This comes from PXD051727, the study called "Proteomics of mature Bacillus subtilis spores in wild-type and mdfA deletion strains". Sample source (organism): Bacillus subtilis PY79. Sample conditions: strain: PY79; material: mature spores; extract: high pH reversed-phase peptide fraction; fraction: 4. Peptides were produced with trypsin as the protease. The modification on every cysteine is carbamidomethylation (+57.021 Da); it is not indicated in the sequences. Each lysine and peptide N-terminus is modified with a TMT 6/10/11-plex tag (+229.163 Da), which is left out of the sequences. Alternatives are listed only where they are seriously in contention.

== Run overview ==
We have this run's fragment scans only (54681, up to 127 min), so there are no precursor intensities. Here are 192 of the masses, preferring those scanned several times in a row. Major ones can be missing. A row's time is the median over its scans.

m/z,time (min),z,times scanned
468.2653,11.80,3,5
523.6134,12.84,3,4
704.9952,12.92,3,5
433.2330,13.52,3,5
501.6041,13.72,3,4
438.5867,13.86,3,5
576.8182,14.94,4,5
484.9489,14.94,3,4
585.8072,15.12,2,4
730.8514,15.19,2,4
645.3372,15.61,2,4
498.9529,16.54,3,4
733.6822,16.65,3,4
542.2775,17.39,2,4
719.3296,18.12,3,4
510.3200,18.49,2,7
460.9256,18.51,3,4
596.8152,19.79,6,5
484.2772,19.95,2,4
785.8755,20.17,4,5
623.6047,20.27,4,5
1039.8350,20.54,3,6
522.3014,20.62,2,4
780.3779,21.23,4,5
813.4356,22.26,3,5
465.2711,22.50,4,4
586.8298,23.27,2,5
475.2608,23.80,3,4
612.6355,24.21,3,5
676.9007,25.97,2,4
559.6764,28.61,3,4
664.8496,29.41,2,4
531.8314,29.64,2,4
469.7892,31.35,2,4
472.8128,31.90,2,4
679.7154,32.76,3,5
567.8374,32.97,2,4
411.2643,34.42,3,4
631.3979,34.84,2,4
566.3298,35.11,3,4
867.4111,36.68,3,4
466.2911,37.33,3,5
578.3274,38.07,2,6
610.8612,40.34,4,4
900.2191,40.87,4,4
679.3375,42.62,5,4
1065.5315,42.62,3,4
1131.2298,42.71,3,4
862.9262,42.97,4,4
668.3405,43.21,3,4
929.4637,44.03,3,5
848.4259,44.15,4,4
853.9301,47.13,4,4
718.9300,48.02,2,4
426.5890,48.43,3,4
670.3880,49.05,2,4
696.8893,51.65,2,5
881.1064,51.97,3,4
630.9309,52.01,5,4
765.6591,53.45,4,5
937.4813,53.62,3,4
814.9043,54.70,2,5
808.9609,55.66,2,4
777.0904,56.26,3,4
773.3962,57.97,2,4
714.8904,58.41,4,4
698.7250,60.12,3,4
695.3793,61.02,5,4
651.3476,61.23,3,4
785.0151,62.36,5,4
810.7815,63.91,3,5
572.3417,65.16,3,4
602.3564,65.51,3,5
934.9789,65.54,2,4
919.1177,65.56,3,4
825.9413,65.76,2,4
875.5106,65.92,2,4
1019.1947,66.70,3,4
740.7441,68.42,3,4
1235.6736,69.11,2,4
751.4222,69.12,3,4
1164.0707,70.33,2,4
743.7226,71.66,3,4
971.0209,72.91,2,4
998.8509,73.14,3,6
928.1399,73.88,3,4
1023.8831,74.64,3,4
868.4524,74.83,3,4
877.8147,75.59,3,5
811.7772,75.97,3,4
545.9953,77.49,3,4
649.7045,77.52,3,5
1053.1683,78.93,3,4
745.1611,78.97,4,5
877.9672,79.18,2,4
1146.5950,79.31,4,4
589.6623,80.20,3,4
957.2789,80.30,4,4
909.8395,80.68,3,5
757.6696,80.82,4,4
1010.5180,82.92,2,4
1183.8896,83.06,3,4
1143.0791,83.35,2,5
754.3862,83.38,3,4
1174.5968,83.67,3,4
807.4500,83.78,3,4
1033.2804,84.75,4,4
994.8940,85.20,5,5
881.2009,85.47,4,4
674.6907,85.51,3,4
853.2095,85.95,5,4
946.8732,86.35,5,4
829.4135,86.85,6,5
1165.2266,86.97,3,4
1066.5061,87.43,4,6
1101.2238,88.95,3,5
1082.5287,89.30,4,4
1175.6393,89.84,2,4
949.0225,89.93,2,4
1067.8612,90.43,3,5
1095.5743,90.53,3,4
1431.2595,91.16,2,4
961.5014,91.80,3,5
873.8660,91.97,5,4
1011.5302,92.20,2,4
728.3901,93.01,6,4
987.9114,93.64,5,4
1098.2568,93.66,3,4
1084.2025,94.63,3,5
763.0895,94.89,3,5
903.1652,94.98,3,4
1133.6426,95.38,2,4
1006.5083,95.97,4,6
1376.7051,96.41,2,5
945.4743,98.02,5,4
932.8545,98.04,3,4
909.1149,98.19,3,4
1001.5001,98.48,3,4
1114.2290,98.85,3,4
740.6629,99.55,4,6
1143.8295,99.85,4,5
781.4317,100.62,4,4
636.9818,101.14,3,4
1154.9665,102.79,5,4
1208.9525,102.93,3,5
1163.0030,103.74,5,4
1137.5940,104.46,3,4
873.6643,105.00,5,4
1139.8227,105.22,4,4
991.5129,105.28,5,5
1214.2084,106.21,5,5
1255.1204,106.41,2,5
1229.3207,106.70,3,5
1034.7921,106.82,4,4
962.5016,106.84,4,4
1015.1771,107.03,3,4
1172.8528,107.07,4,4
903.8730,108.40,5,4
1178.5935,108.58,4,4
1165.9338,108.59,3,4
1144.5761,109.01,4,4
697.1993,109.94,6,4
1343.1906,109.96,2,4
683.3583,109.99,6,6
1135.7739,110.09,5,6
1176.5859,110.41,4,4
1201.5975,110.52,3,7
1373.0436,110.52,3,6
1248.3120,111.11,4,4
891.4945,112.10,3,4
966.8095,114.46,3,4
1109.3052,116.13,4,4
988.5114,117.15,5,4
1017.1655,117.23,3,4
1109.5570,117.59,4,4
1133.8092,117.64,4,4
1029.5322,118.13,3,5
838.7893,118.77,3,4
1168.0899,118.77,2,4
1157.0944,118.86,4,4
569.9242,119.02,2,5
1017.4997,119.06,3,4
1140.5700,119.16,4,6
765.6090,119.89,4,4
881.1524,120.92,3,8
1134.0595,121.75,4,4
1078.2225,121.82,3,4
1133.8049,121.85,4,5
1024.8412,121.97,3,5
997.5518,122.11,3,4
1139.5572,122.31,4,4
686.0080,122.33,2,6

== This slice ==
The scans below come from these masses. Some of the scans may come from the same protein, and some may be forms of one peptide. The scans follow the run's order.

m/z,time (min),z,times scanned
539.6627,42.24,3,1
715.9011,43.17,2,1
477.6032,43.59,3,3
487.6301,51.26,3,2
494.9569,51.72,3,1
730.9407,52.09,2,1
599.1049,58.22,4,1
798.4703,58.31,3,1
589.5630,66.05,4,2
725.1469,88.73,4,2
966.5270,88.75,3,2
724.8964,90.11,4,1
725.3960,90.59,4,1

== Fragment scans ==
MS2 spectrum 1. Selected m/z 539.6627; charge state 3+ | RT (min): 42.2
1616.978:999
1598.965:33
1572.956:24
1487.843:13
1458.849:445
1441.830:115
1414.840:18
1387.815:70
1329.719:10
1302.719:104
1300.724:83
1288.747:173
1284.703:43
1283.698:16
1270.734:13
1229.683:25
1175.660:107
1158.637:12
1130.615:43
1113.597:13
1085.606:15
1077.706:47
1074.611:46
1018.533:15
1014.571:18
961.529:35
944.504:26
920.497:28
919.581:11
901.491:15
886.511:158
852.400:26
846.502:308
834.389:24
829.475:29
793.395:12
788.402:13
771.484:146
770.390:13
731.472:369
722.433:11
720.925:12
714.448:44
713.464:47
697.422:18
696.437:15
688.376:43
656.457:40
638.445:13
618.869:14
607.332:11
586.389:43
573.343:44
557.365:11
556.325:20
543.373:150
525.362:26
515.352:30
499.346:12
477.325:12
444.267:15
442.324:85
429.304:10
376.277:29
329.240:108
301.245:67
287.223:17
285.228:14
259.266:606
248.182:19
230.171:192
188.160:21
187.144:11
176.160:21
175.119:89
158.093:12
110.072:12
Assigned peaks:
175.119: y1
731.472: y4
846.502: y5
961.529: y6
1074.611: y7
1175.660: y8
1288.747: y9
329.240: b1
442.324: b2
543.373: b3
656.457: b4
771.484: b5
886.511: b6
1014.571: b7
1085.606: b8
158.093: y1-17
515.352: y2-17
586.389: y3-17
713.464: y4-18
714.448: y4-17
829.475: y5-17
944.504: y6-17
1158.637: y8-17
1270.734: y9-18
525.362: b3-18
638.445: b4-18
301.245: a1
1616.978: precursor
557.365: internal-QAK
230.171: intact tag
Ranking:
  VLTIDDQAKR 0.99
From: NAD-dependent malic enzyme 3 (malS, O34389)

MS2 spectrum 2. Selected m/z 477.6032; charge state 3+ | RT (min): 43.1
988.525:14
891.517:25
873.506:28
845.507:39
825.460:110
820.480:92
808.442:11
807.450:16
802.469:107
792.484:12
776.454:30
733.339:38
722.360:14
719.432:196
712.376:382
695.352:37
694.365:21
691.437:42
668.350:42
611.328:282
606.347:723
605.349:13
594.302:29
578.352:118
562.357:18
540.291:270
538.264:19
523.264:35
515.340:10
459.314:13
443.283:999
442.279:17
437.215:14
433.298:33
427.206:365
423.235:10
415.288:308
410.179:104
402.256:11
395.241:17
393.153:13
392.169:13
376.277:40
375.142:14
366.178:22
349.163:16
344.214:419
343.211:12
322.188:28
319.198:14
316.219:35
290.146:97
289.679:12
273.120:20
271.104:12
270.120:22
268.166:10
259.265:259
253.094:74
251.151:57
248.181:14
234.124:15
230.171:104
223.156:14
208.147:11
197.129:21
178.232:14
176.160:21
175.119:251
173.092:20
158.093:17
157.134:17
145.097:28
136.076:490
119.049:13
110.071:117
Assigned peaks:
175.119: y1
290.146: y2
427.206: y3
540.291: y4
611.328: y5
712.376: y6
825.460: y7
988.525: y8
344.214: b1
443.283: b2
606.347: b3
719.432: b4
820.480: b5
891.517: b6
158.093: y1-17
273.120: y2-17
410.179: y3-17
523.264: y4-17
594.302: y5-17
694.365: y6-18
695.352: y6-17
807.450: y7-18
802.469: b5-18
873.506: b6-18
316.219: a1
415.288: a2
578.352: a3
691.437: a4
792.484: a5
145.097: internal-TA-28
173.092: internal-TA
223.156: internal-LH-28
251.151: internal-LH
253.094: internal-HD
322.188: internal-ALH
366.178: internal-LHD
423.235: internal-TALH
437.215: internal-ALHD
110.071: H immonium
136.076: Y immonium
230.171: intact tag
Ranking:
  NVYLTALHDR 0.99
From: NAD-dependent malic enzyme 3 (malS, O34389)

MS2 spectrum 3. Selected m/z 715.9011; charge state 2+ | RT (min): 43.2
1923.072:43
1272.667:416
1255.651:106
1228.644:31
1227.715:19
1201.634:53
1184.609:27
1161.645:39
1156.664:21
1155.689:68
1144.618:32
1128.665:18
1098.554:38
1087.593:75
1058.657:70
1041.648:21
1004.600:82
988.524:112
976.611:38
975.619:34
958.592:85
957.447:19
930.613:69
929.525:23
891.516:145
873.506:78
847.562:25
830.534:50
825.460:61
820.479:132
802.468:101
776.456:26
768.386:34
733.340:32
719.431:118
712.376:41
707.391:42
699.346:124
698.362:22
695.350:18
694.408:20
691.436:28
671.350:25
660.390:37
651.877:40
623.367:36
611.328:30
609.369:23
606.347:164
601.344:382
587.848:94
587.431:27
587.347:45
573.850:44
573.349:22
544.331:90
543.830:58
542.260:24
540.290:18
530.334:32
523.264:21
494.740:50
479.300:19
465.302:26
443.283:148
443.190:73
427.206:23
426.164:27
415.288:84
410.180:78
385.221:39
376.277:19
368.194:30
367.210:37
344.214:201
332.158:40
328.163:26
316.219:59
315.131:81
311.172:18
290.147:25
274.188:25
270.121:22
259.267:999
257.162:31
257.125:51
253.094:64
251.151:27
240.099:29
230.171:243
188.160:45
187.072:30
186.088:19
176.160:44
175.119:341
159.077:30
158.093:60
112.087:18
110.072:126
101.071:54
The same neutral mass as scan 2, at another charge and at about the same time. The peaks in common include that scan's y1, y2, y3, y4, y5, y6, y7 and y8.
Assigned peaks:
175.119: y1
290.147: y2
427.206: y3
540.290: y4
611.328: y5
712.376: y6
825.460: y7
988.524: y8
1087.593: y9
344.214: b1
443.283: b2
606.347: b3
719.431: b4
820.479: b5
891.516: b6
1004.600: b7
158.093: y1-17
410.180: y3-17
523.264: y4-17
695.350: y6-17
802.468: b5-18
873.506: b6-18
316.219: a1
415.288: a2
691.436: a4
976.611: a7
707.391: precursor-17(2+)
110.072: H immonium
112.087: R-17 immonium
230.171: intact tag
Ranking:
  NVYLTALHDR 0.99
From: NAD-dependent malic enzyme 3 (malS, O34389)

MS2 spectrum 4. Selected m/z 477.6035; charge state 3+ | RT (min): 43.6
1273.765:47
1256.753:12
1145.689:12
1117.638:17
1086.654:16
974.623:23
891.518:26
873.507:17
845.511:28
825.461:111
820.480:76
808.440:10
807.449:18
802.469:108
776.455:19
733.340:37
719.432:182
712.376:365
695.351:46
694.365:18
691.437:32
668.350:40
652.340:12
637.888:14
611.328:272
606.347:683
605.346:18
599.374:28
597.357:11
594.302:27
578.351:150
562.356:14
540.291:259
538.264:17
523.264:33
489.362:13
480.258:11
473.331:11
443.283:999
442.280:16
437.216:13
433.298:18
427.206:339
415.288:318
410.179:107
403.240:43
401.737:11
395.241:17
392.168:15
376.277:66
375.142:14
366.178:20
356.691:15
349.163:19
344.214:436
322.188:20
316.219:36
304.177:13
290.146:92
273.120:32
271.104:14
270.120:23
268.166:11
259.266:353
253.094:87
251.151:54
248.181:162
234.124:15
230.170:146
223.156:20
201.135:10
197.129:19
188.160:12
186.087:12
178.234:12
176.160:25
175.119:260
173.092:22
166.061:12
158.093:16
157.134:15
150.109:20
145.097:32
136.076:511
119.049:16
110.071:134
Same precursor as scan 2. Shared peaks include scan 2's b6, y1, y2, y3, y4, y5, y6 and y7.
Assigned peaks:
175.119: y1
290.146: y2
427.206: y3
540.291: y4
611.328: y5
712.376: y6
356.691: y6(2+)
825.461: y7
344.214: b1
443.283: b2
606.347: b3
719.432: b4
820.480: b5
891.518: b6
158.093: y1-17
273.120: y2-17
410.179: y3-17
523.264: y4-17
594.302: y5-17
694.365: y6-18
695.351: y6-17
807.449: y7-18
808.440: y7-17
802.469: b5-18
873.507: b6-18
316.219: a1
415.288: a2
578.351: a3
691.437: a4
145.097: internal-TA-28
173.092: internal-TA
223.156: internal-LH-28
251.151: internal-LH
253.094: internal-HD
322.188: internal-ALH
366.178: internal-LHD
437.216: internal-ALHD
110.071: H immonium
136.076: Y immonium
230.170: intact tag
Ranking:
  NVYLTALHDR 0.99
From: NAD-dependent malic enzyme 3 (malS, O34389)

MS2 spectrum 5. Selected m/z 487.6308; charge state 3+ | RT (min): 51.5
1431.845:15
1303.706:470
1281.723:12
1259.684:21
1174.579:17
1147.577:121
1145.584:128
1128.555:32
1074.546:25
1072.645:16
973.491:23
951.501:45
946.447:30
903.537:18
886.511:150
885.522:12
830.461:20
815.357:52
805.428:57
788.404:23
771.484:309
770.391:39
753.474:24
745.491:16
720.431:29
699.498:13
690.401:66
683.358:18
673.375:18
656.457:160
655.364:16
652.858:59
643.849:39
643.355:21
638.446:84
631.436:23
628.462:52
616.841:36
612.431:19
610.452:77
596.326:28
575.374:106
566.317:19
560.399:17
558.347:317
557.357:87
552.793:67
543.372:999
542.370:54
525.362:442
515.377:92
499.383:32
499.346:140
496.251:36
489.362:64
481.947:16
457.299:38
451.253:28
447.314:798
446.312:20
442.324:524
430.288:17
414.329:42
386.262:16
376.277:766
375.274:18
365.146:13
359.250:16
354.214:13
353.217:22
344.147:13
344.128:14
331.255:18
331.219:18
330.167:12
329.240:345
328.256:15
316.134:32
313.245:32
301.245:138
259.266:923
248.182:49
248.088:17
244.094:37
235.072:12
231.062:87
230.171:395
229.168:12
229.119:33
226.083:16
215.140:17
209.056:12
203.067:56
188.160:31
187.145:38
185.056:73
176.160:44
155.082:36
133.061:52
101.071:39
Against scan 1, the neutral mass is about 156.10 Da lighter. Recurring here: scan 1's b1, b2, b3, b4, b5 and b6. Moved by the same mass: that scan's y4 to 575.374 (y3 here), y5 to 690.401 (y4 here), y6 to 805.428 (y5 here).
Assigned peaks:
376.277: y1
447.314: y2
575.374: y3
690.401: y4
805.428: y5
329.240: b1
442.324: b2
543.372: b3
656.457: b4
771.484: b5
886.511: b6
359.250: y1-17
430.288: y2-17
558.347: y3-17
673.375: y4-17
788.404: y5-17
525.362: b3-18
638.446: b4-18
753.474: b5-18
301.245: a1
414.329: a2
515.377: a3
628.462: a4
187.145: internal-LT-28
203.067: internal-DD-28
215.140: internal-LT
229.119: internal-ID
231.062: internal-DD
244.094: internal-DQ
330.167: internal-TID
344.147: internal-IDD
101.071: Q immonium
230.171: intact tag
Ranking:
  VLTIDDQAK 0.99
From: NAD-dependent malic enzyme 3 (malS, O34389)

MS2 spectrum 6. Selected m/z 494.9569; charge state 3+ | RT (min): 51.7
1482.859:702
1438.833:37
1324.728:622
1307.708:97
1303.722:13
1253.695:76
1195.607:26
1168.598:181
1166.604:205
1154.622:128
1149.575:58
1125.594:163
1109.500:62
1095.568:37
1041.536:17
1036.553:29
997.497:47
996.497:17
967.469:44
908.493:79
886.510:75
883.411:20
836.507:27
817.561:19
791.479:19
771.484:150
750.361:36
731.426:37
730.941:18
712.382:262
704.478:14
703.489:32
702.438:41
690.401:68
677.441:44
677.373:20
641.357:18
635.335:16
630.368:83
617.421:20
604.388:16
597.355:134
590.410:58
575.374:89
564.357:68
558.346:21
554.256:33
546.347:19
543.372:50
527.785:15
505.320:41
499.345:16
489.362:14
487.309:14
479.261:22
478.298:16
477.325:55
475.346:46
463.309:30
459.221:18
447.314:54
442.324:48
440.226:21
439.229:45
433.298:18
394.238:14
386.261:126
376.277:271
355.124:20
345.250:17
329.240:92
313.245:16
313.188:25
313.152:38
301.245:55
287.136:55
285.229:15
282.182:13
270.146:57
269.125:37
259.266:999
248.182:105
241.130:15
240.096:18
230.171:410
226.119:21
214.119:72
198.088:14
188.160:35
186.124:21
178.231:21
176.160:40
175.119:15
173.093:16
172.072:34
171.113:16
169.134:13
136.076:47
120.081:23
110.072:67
Compared with scan 5, the neutral mass is about 21.98 Da heavier. Shared peaks include that scan's b1, b2, b3, b5, y1, y2 and y3. Moved by the same mass: scan 5's b6 to 908.493, y4 to 712.382.
Assigned peaks:
376.277: y1
447.314: y2
575.374: y3
712.382: y4
1041.536: y7
1154.622: y8
329.240: b1
442.324: b2
543.372: b3
771.484: b5
908.493: b6
1036.553: b7
558.346: y3-17
301.245: a1
1482.859: precursor
230.171: intact tag
Ranking:
  VLTIDDQAK + a sodium ion in place of a proton (+21.982 Da) (site open) 0.90
From: NAD-dependent malic enzyme 3 (malS, O34389)

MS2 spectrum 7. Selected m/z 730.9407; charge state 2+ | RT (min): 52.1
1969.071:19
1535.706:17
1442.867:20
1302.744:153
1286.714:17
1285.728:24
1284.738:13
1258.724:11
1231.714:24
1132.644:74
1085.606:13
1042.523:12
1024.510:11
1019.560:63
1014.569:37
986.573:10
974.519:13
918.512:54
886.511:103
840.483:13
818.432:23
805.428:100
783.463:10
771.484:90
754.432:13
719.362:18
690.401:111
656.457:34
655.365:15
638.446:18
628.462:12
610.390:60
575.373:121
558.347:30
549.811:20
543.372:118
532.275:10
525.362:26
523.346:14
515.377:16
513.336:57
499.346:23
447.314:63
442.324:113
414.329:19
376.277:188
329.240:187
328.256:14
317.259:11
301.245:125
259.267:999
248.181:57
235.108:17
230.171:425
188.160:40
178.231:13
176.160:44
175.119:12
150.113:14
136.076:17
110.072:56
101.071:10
The same neutral mass as scan 5, in a different charge state. Shared peaks include scan 5's b4, b5, b6, y1, y2, y3, y4 and y5.
Assigned peaks:
376.277: y1
447.314: y2
575.373: y3
690.401: y4
805.428: y5
918.512: y6
1019.560: y7
1132.644: y8
329.240: b1
442.324: b2
543.372: b3
656.457: b4
771.484: b5
886.511: b6
1014.569: b7
1085.606: b8
558.347: y3-17
525.362: b3-18
638.446: b4-18
301.245: a1
414.329: a2
515.377: a3
628.462: a4
986.573: a7
101.071: Q immonium
230.171: intact tag
Ranking:
  VLTIDDQAK 0.99
From: NAD-dependent malic enzyme 3 (malS, O34389)

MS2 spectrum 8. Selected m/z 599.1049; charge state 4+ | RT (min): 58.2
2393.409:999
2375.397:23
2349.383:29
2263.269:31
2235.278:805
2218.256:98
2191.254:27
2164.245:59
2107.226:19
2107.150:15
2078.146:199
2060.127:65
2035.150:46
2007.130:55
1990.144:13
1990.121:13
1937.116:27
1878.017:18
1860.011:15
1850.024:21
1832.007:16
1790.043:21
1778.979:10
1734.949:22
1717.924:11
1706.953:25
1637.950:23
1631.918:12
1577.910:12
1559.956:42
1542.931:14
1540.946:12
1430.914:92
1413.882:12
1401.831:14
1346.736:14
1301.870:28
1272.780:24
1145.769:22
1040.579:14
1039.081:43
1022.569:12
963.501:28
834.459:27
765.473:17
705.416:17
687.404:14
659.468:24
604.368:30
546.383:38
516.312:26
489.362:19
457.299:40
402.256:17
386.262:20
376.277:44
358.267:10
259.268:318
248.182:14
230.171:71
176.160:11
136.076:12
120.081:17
Assigned peaks:
376.277: y1
489.362: y2
546.383: y3
659.468: y4
1145.769: y6
1301.870: y7
1430.914: y8
1559.956: y9
1790.043: y11
1937.116: y12
2107.226: y14
386.262: b2
457.299: b3
604.368: b4
705.416: b5
834.459: b6
963.501: b7
1734.949: b11
1413.882: y8-17
1542.931: y9-17
1990.144: y13-18
687.404: b5-18
1717.924: b11-17
358.267: a2
1706.953: a11
2393.409: precursor
120.081: F immonium
230.171: intact tag
Ranking:
  GVAFTEEERKELGLK 0.99
From: NAD-dependent malic enzyme 3 (malS, O34389)

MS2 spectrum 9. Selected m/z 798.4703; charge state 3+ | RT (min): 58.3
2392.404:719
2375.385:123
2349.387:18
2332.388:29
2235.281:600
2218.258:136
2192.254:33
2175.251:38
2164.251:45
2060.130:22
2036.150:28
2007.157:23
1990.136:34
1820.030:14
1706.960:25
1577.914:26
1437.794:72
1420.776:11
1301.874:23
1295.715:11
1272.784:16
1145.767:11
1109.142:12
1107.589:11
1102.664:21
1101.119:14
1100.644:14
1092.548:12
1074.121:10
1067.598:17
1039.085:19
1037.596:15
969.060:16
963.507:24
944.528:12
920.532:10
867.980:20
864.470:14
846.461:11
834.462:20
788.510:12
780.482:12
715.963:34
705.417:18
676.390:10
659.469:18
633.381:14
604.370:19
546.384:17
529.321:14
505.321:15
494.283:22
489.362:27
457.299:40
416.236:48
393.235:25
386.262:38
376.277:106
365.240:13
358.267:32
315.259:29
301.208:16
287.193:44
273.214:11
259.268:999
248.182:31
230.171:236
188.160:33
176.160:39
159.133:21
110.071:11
Same neutral mass as scan 8, in a different charge state and at about the same time. Recurring here: that scan's b6, b7, y1, y2, y3, y4, y6 and y7.
Assigned peaks:
376.277: y1
489.362: y2
546.384: y3
659.469: y4
788.510: y5
1145.767: y6
1301.874: y7
715.963: y8(2+)
780.482: y9(2+)
969.060: y12(2+)
287.193: b1
386.262: b2
457.299: b3
604.370: b4
705.417: b5
834.462: b6
963.507: b7
1092.548: b8
867.980: b11(2+)
1990.136: y13-18
358.267: a2
230.171: intact tag
Ranking:
  GVAFTEEERKELGLK 0.90
From: NAD-dependent malic enzyme 3 (malS, O34389)

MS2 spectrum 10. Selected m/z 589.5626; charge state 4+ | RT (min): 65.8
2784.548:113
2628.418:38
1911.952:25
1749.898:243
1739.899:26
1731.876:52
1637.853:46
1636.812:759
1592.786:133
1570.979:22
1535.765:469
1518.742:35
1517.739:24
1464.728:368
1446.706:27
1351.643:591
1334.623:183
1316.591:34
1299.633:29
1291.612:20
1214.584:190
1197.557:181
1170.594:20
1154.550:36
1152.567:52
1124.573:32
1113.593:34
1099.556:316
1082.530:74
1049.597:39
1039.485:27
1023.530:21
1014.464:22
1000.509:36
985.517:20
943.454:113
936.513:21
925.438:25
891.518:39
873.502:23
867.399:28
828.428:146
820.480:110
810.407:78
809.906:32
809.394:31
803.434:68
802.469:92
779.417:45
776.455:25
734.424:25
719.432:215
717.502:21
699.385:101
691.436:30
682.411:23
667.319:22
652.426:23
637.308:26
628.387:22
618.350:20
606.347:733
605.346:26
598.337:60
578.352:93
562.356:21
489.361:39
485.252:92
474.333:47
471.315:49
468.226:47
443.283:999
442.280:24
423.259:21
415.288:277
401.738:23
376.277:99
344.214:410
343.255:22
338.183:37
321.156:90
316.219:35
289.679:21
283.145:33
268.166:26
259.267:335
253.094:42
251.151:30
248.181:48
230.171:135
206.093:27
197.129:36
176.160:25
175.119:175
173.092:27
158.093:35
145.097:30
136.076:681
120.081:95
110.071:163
Relative to scan 4, this peptide measures about 924.43 Da heavier. The peaks in common include scan 4's b1, b2, b3, b4, b5, b6 and y1. Moved by the same mass: scan 4's y2 to 1214.584 (y9 here), y3 to 1351.643 (y10 here), y4 to 1464.728 (y11 here), y5 to 1535.765 (y12 here), y6 to 1636.812 (y13 here).
Assigned peaks:
175.119: y1
338.183: y2
485.252: y3
598.337: y4
699.385: y5
828.428: y6
943.454: y7
1099.556: y8
1214.584: y9
1351.643: y10
1464.728: y11
1535.765: y12
1636.812: y13
1749.898: y14
344.214: b1
443.283: b2
606.347: b3
719.432: b4
820.480: b5
891.518: b6
158.093: y1-17
321.156: y2-17
468.226: y3-17
925.438: y7-18
1082.530: y8-17
1197.557: y9-17
1334.623: y10-17
667.319: y10-18(2+)
1446.706: y11-18
1518.742: y12-17
809.906: y13-18(2+)
1731.876: y14-18
802.469: b5-18
873.502: b6-18
1739.899: b13-18
316.219: a1
415.288: a2
578.352: a3
691.436: a4
145.097: internal-TA-28
173.092: internal-TA
251.151: internal-LH
253.094: internal-HD
110.071: H immonium
120.081: F immonium
136.076: Y immonium
230.171: intact tag
Ranking:
  NVYLTALHDRN[Deamidated]ETLFYR 0.99
From: NAD-dependent malic enzyme 3 (malS, O34389)

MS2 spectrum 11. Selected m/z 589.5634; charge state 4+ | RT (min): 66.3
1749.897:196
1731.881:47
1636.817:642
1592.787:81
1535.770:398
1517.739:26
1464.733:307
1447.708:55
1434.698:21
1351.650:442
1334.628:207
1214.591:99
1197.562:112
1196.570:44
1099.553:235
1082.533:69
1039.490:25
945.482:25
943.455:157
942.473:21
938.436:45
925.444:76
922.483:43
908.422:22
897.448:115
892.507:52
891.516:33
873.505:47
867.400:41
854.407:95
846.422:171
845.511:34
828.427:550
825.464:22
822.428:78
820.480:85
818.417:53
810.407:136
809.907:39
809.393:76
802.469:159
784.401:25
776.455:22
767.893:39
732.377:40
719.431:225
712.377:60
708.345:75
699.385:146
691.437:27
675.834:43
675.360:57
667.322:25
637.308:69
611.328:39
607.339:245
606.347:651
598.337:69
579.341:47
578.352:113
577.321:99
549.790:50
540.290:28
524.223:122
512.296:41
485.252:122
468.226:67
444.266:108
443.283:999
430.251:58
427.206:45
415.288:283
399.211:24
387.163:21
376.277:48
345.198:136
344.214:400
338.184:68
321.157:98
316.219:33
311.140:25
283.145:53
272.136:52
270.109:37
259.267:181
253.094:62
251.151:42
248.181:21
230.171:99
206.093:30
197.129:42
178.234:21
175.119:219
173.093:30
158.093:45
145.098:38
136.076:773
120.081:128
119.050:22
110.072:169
Same precursor as scan 10. The peaks in common include scan 10's y7, y8, y9, y10, y11, y12, y13 and y14.
Assigned peaks:
175.119: y1
338.184: y2
485.252: y3
598.337: y4
699.385: y5
828.427: y6
943.455: y7
1099.553: y8
1214.591: y9
1351.650: y10
1464.733: y11
1535.770: y12
1636.817: y13
1749.897: y14
344.214: b1
443.283: b2
606.347: b3
719.431: b4
820.480: b5
891.516: b6
158.093: y1-17
321.157: y2-17
468.226: y3-17
925.444: y7-18
1082.533: y8-17
1196.570: y9-18
1197.562: y9-17
1334.628: y10-17
667.322: y10-18(2+)
1447.708: y11-17
809.907: y13-18(2+)
1731.881: y14-18
802.469: b5-18
873.505: b6-18
316.219: a1
415.288: a2
578.352: a3
691.437: a4
145.098: internal-TA-28
173.093: internal-TA
251.151: internal-LH
253.094: internal-HD
272.136: internal-DR
283.145: internal-FY-28
311.140: internal-FY
387.163: internal-DRN[Deamidated]
524.223: internal-HDRN[Deamidated]
110.072: H immonium
120.081: F immonium
136.076: Y immonium
230.171: intact tag
Ranking:
  NVYLTALHDRN[Deamidated]ETLFYR 0.99
From: NAD-dependent malic enzyme 3 (malS, O34389)

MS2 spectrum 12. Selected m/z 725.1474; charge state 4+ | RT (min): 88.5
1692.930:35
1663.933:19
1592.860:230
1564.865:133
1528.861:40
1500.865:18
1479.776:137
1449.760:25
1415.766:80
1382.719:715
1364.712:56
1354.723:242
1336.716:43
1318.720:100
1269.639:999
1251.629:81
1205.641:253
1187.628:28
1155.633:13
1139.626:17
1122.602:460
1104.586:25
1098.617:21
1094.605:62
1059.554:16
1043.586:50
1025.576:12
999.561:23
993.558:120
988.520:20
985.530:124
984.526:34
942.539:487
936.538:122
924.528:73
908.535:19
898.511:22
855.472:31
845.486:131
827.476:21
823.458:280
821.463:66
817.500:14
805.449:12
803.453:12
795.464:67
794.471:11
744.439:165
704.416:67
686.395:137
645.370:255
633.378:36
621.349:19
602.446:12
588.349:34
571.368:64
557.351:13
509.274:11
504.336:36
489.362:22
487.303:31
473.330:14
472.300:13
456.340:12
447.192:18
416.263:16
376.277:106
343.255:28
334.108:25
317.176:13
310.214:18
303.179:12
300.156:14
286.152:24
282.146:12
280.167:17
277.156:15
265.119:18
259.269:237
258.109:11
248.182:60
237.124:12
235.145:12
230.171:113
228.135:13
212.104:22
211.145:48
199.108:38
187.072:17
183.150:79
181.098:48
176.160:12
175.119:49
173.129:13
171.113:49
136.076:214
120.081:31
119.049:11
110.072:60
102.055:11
Assigned peaks:
175.119: y1
303.179: y2
416.263: y3
487.303: y4
588.349: y5
645.370: y6
744.439: y7
845.486: y8
942.539: y9
1043.586: y10
343.255: b1
456.340: b2
571.368: b3
686.395: b4
823.458: b5
936.538: b6
993.558: b7
1122.602: b8
1269.639: b9
1382.719: b10
1479.776: b11
1592.860: b12
286.152: y2-17
827.476: y8-18
924.528: y9-18
1025.576: y10-18
805.449: b5-18
1104.586: b8-18
1205.641: b9-64
1251.629: b9-18
1318.720: b10-64
1364.712: b10-18
1528.861: b12-64
795.464: a5
1094.605: a8
1354.723: a10
1564.865: a12
171.113: internal-LG
181.098: internal-TP-18
183.150: internal-LP-28
187.072: internal-GE
199.108: internal-TP
211.145: internal-LP
237.124: internal-YT-28
265.119: internal-YT
282.146: internal-LGE-18
300.156: internal-LGE
310.214: internal-PIV
334.108: internal-GEM[Oxidation]
447.192: internal-LGEM[Oxidation]
102.055: E immonium
110.072: H immonium
136.076: Y immonium
230.171: intact tag
Ranking:
  LLN[Deamidated]DHLGEM[Oxidation]LPIVYTPTVGTAIQR 0.99
From: NAD-dependent malic enzyme 3 (malS, O34389)

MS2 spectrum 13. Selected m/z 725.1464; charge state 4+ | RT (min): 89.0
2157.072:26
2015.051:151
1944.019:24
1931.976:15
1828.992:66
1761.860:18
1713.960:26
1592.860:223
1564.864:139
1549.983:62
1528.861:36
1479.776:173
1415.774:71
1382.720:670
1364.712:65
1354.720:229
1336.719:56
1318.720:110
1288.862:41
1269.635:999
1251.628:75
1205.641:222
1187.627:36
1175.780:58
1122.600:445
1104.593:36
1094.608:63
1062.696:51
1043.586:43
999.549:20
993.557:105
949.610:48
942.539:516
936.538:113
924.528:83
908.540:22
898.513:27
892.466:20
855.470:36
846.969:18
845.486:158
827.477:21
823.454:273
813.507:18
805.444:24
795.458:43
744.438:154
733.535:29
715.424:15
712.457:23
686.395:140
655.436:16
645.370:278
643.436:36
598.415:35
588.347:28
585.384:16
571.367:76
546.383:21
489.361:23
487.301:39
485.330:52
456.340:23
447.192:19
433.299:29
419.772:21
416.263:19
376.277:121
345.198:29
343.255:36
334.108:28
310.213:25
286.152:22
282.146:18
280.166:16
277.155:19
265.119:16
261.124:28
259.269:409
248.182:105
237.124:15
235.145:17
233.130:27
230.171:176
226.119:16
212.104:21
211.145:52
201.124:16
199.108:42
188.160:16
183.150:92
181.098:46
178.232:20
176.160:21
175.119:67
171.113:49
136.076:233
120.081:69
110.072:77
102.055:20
Same precursor as scan 12 and at about the same time. Shared peaks include scan 12's y3, y4, y5, y6, y7, y8, y9 and y10.
Assigned peaks:
175.119: y1
416.263: y3
487.301: y4
588.347: y5
645.370: y6
744.438: y7
845.486: y8
942.539: y9
1043.586: y10
343.255: b1
456.340: b2
571.367: b3
686.395: b4
823.454: b5
936.538: b6
993.557: b7
1122.600: b8
1269.635: b9
1382.720: b10
1479.776: b11
1592.860: b12
286.152: y2-17
827.477: y8-18
924.528: y9-18
1944.019: y18-18
805.444: b5-18
1104.593: b8-18
1205.641: b9-64
1251.628: b9-18
1318.720: b10-64
1364.712: b10-18
1415.774: b11-64
1528.861: b12-64
795.458: a5
908.540: a6
1094.608: a8
1354.720: a10
1564.864: a12
171.113: internal-LG
181.098: internal-TP-18
183.150: internal-LP-28
199.108: internal-TP
201.124: internal-TV
211.145: internal-LP
237.124: internal-YT-28
265.119: internal-YT
310.213: internal-PIV
334.108: internal-GEM[Oxidation]
447.192: internal-LGEM[Oxidation]
102.055: E immonium
110.072: H immonium
136.076: Y immonium
230.171: intact tag
Ranking:
  LLN[Deamidated]DHLGEM[Oxidation]LPIVYTPTVGTAIQR 0.99
From: NAD-dependent malic enzyme 3 (malS, O34389)

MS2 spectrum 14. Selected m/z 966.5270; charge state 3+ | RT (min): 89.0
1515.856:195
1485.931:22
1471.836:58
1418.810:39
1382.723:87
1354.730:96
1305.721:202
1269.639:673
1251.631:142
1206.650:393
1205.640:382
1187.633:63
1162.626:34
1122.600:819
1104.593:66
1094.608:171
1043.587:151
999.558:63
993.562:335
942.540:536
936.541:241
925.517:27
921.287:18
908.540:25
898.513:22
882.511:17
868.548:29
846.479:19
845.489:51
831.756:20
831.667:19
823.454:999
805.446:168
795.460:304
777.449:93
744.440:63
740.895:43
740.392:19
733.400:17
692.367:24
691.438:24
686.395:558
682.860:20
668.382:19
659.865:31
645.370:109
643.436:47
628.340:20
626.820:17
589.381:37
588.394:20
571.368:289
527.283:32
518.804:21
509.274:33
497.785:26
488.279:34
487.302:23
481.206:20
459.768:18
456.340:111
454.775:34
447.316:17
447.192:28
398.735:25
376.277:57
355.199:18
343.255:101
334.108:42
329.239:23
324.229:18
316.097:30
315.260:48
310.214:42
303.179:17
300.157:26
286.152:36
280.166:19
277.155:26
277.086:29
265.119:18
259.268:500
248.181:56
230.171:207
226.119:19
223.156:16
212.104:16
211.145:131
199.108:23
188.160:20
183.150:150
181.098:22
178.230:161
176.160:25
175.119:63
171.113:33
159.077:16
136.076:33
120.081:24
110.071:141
The same neutral mass as scan 12, at another charge. Shared peaks include that scan's y1, y2, y4, y6, y7, y8, y9 and y10.
Assigned peaks:
175.119: y1
303.179: y2
487.302: y4
645.370: y6
744.440: y7
845.489: y8
942.540: y9
1043.587: y10
1206.650: y11
1305.721: y12
1418.810: y13
1515.856: y14
343.255: b1
456.340: b2
571.368: b3
686.395: b4
823.454: b5
936.541: b6
993.562: b7
1122.600: b8
1269.639: b9
1382.723: b10
740.392: b11(2+)
286.152: y2-17
628.340: y6-17
925.517: y9-17
668.382: b4-18
805.446: b5-18
459.768: b6-18(2+)
488.279: b7-18(2+)
1104.593: b8-18
1205.640: b9-64
1251.631: b9-18
682.860: b10-18(2+)
315.260: a1
795.460: a5
908.540: a6
1094.608: a8
1354.730: a10
159.077: internal-GT
171.113: internal-LG
181.098: internal-TP-18
183.150: internal-LP-28
199.108: internal-TP
211.145: internal-LP
265.119: internal-YT
277.086: internal-EM[Oxidation]
300.157: internal-LGE
310.214: internal-PIV
316.097: internal-GEM[Oxidation]-18
324.229: internal-LPI
334.108: internal-GEM[Oxidation]
355.199: internal-PTVG
447.192: internal-LGEM[Oxidation]
481.206: internal-LN[Deamidated]DH
527.283: internal-PTVGTA
110.071: H immonium
136.076: Y immonium
230.171: intact tag
Ranking:
  LLN[Deamidated]DHLGEM[Oxidation]LPIVYTPTVGTAIQR 0.99
From: NAD-dependent malic enzyme 3 (malS, O34389)

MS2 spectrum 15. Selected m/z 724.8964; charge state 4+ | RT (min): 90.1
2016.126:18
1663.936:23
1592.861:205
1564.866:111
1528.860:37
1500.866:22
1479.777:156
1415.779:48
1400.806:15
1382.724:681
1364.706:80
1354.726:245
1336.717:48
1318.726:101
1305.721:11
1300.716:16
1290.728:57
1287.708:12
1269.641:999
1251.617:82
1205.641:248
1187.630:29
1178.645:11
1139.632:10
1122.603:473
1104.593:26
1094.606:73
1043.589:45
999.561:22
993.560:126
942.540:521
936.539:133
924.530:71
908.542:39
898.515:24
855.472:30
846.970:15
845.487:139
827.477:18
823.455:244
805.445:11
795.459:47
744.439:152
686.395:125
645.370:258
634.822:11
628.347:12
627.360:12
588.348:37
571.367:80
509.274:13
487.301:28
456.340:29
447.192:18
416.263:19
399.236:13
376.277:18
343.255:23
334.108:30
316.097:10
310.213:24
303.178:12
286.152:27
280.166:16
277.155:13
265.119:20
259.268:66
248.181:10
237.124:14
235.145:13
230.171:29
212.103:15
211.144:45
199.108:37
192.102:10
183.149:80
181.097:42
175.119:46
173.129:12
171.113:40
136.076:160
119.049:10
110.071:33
Compared with scan 13, this peptide measures about 1.00 Da lighter. Recurring here: that scan's y3, y4, y5, y6, y7, y8, y9 and y10.
Assigned peaks:
175.119: y1
303.178: y2
416.263: y3
487.301: y4
588.348: y5
645.370: y6
744.439: y7
845.487: y8
942.540: y9
1043.589: y10
1305.721: y12
343.255: b1
456.340: b2
286.152: y2-17
399.236: y3-17
627.360: y6-18
628.347: y6-17
827.477: y8-18
924.530: y9-18
1287.708: y12-18
1400.806: y13-18
805.445: b5-17
1104.593: b8-17
1364.706: b10-17
310.213: internal-PIV
316.097: internal-GEM[Oxidation]-18
334.108: internal-GEM[Oxidation]
447.192: internal-LGEM[Oxidation]
110.071: H immonium
136.076: Y immonium
230.171: intact tag
Ranking:
  LLNDHLGEM[Oxidation]LPIVYTPTVGTAIQR 0.85
From: NAD-dependent malic enzyme 3 (malS, O34389)

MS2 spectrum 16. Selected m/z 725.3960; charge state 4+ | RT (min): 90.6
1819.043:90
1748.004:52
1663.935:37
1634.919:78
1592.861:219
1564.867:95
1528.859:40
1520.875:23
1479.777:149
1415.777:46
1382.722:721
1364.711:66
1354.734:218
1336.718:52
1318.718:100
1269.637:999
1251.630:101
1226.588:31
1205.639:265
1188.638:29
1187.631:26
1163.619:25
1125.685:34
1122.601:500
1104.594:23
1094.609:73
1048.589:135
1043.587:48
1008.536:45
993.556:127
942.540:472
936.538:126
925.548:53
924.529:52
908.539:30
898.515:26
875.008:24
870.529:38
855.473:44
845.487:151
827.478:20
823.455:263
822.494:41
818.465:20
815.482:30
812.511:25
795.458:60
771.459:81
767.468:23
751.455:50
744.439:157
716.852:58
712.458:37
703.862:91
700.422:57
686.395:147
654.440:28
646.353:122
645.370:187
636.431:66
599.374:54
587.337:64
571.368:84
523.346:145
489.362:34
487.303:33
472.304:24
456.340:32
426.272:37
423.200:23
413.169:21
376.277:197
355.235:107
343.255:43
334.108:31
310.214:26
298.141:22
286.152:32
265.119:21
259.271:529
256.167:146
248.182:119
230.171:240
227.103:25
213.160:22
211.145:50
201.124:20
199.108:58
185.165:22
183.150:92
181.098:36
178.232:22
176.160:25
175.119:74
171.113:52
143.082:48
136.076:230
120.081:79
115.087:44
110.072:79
Assigned peaks:
175.119: y1
487.303: y4
645.370: y6
744.439: y7
845.487: y8
942.540: y9
1043.587: y10
343.255: b1
456.340: b2
571.368: b3
686.395: b4
823.455: b5
936.538: b6
993.556: b7
1122.601: b8
1269.637: b9
1382.722: b10
1479.777: b11
1592.861: b12
286.152: y2-17
827.478: y8-18
924.529: y9-18
1188.638: y11-18
1104.594: b8-18
1205.639: b9-64
1251.630: b9-18
1318.718: b10-64
1364.711: b10-18
1415.777: b11-64
1528.859: b12-64
795.458: a5
908.539: a6
1094.609: a8
1354.734: a10
1564.867: a12
171.113: internal-LG
181.098: internal-TP-18
183.150: internal-LP-28
185.165: internal-IV-28
199.108: internal-TP
201.124: internal-TV
211.145: internal-LP
213.160: internal-IV
265.119: internal-YT
310.214: internal-PIV
334.108: internal-GEM[Oxidation]
423.200: internal-DHLG
110.072: H immonium
136.076: Y immonium
230.171: intact tag
Ranking:
  LLN[Deamidated]DHLGEM[Oxidation]LPIVYTPTVGTAIQR via the M+1 peak 0.90
From: NAD-dependent malic enzyme 3 (malS, O34389)

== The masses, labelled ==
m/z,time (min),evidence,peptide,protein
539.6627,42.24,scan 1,VLTIDDQAKR,malS
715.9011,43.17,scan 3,NVYLTALHDR,malS
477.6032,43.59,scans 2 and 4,NVYLTALHDR,malS
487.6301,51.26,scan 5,VLTIDDQAK,malS
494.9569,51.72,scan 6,VLTIDDQAK + a sodium ion in place of a proton (+21.982 Da) (site open),malS
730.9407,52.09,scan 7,VLTIDDQAK,malS
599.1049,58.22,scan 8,GVAFTEEERKELGLK,malS
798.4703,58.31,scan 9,GVAFTEEERKELGLK,malS
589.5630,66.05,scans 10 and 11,NVYLTALHDRN[Deamidated]ETLFYR,malS
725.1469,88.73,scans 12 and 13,LLN[Deamidated]DHLGEM[Oxidation]LPIVYTPTVGTAIQR,malS
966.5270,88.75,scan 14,LLN[Deamidated]DHLGEM[Oxidation]LPIVYTPTVGTAIQR,malS
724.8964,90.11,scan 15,LLNDHLGEM[Oxidation]LPIVYTPTVGTAIQR,malS
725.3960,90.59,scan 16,LLN[Deamidated]DHLGEM[Oxidation]LPIVYTPTVGTAIQR via the M+1 peak,malS

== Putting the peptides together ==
- Scans 1, 2, 3, 4, 5, 6, 7, 8, 9, 10, 11, 12, 13, 14, 15 and 16: 6 peptides of NAD-dependent malic enzyme 3 (malS, O34389). These scans cover residues 30-44, 51-60 and 75-115 of its 566 residues.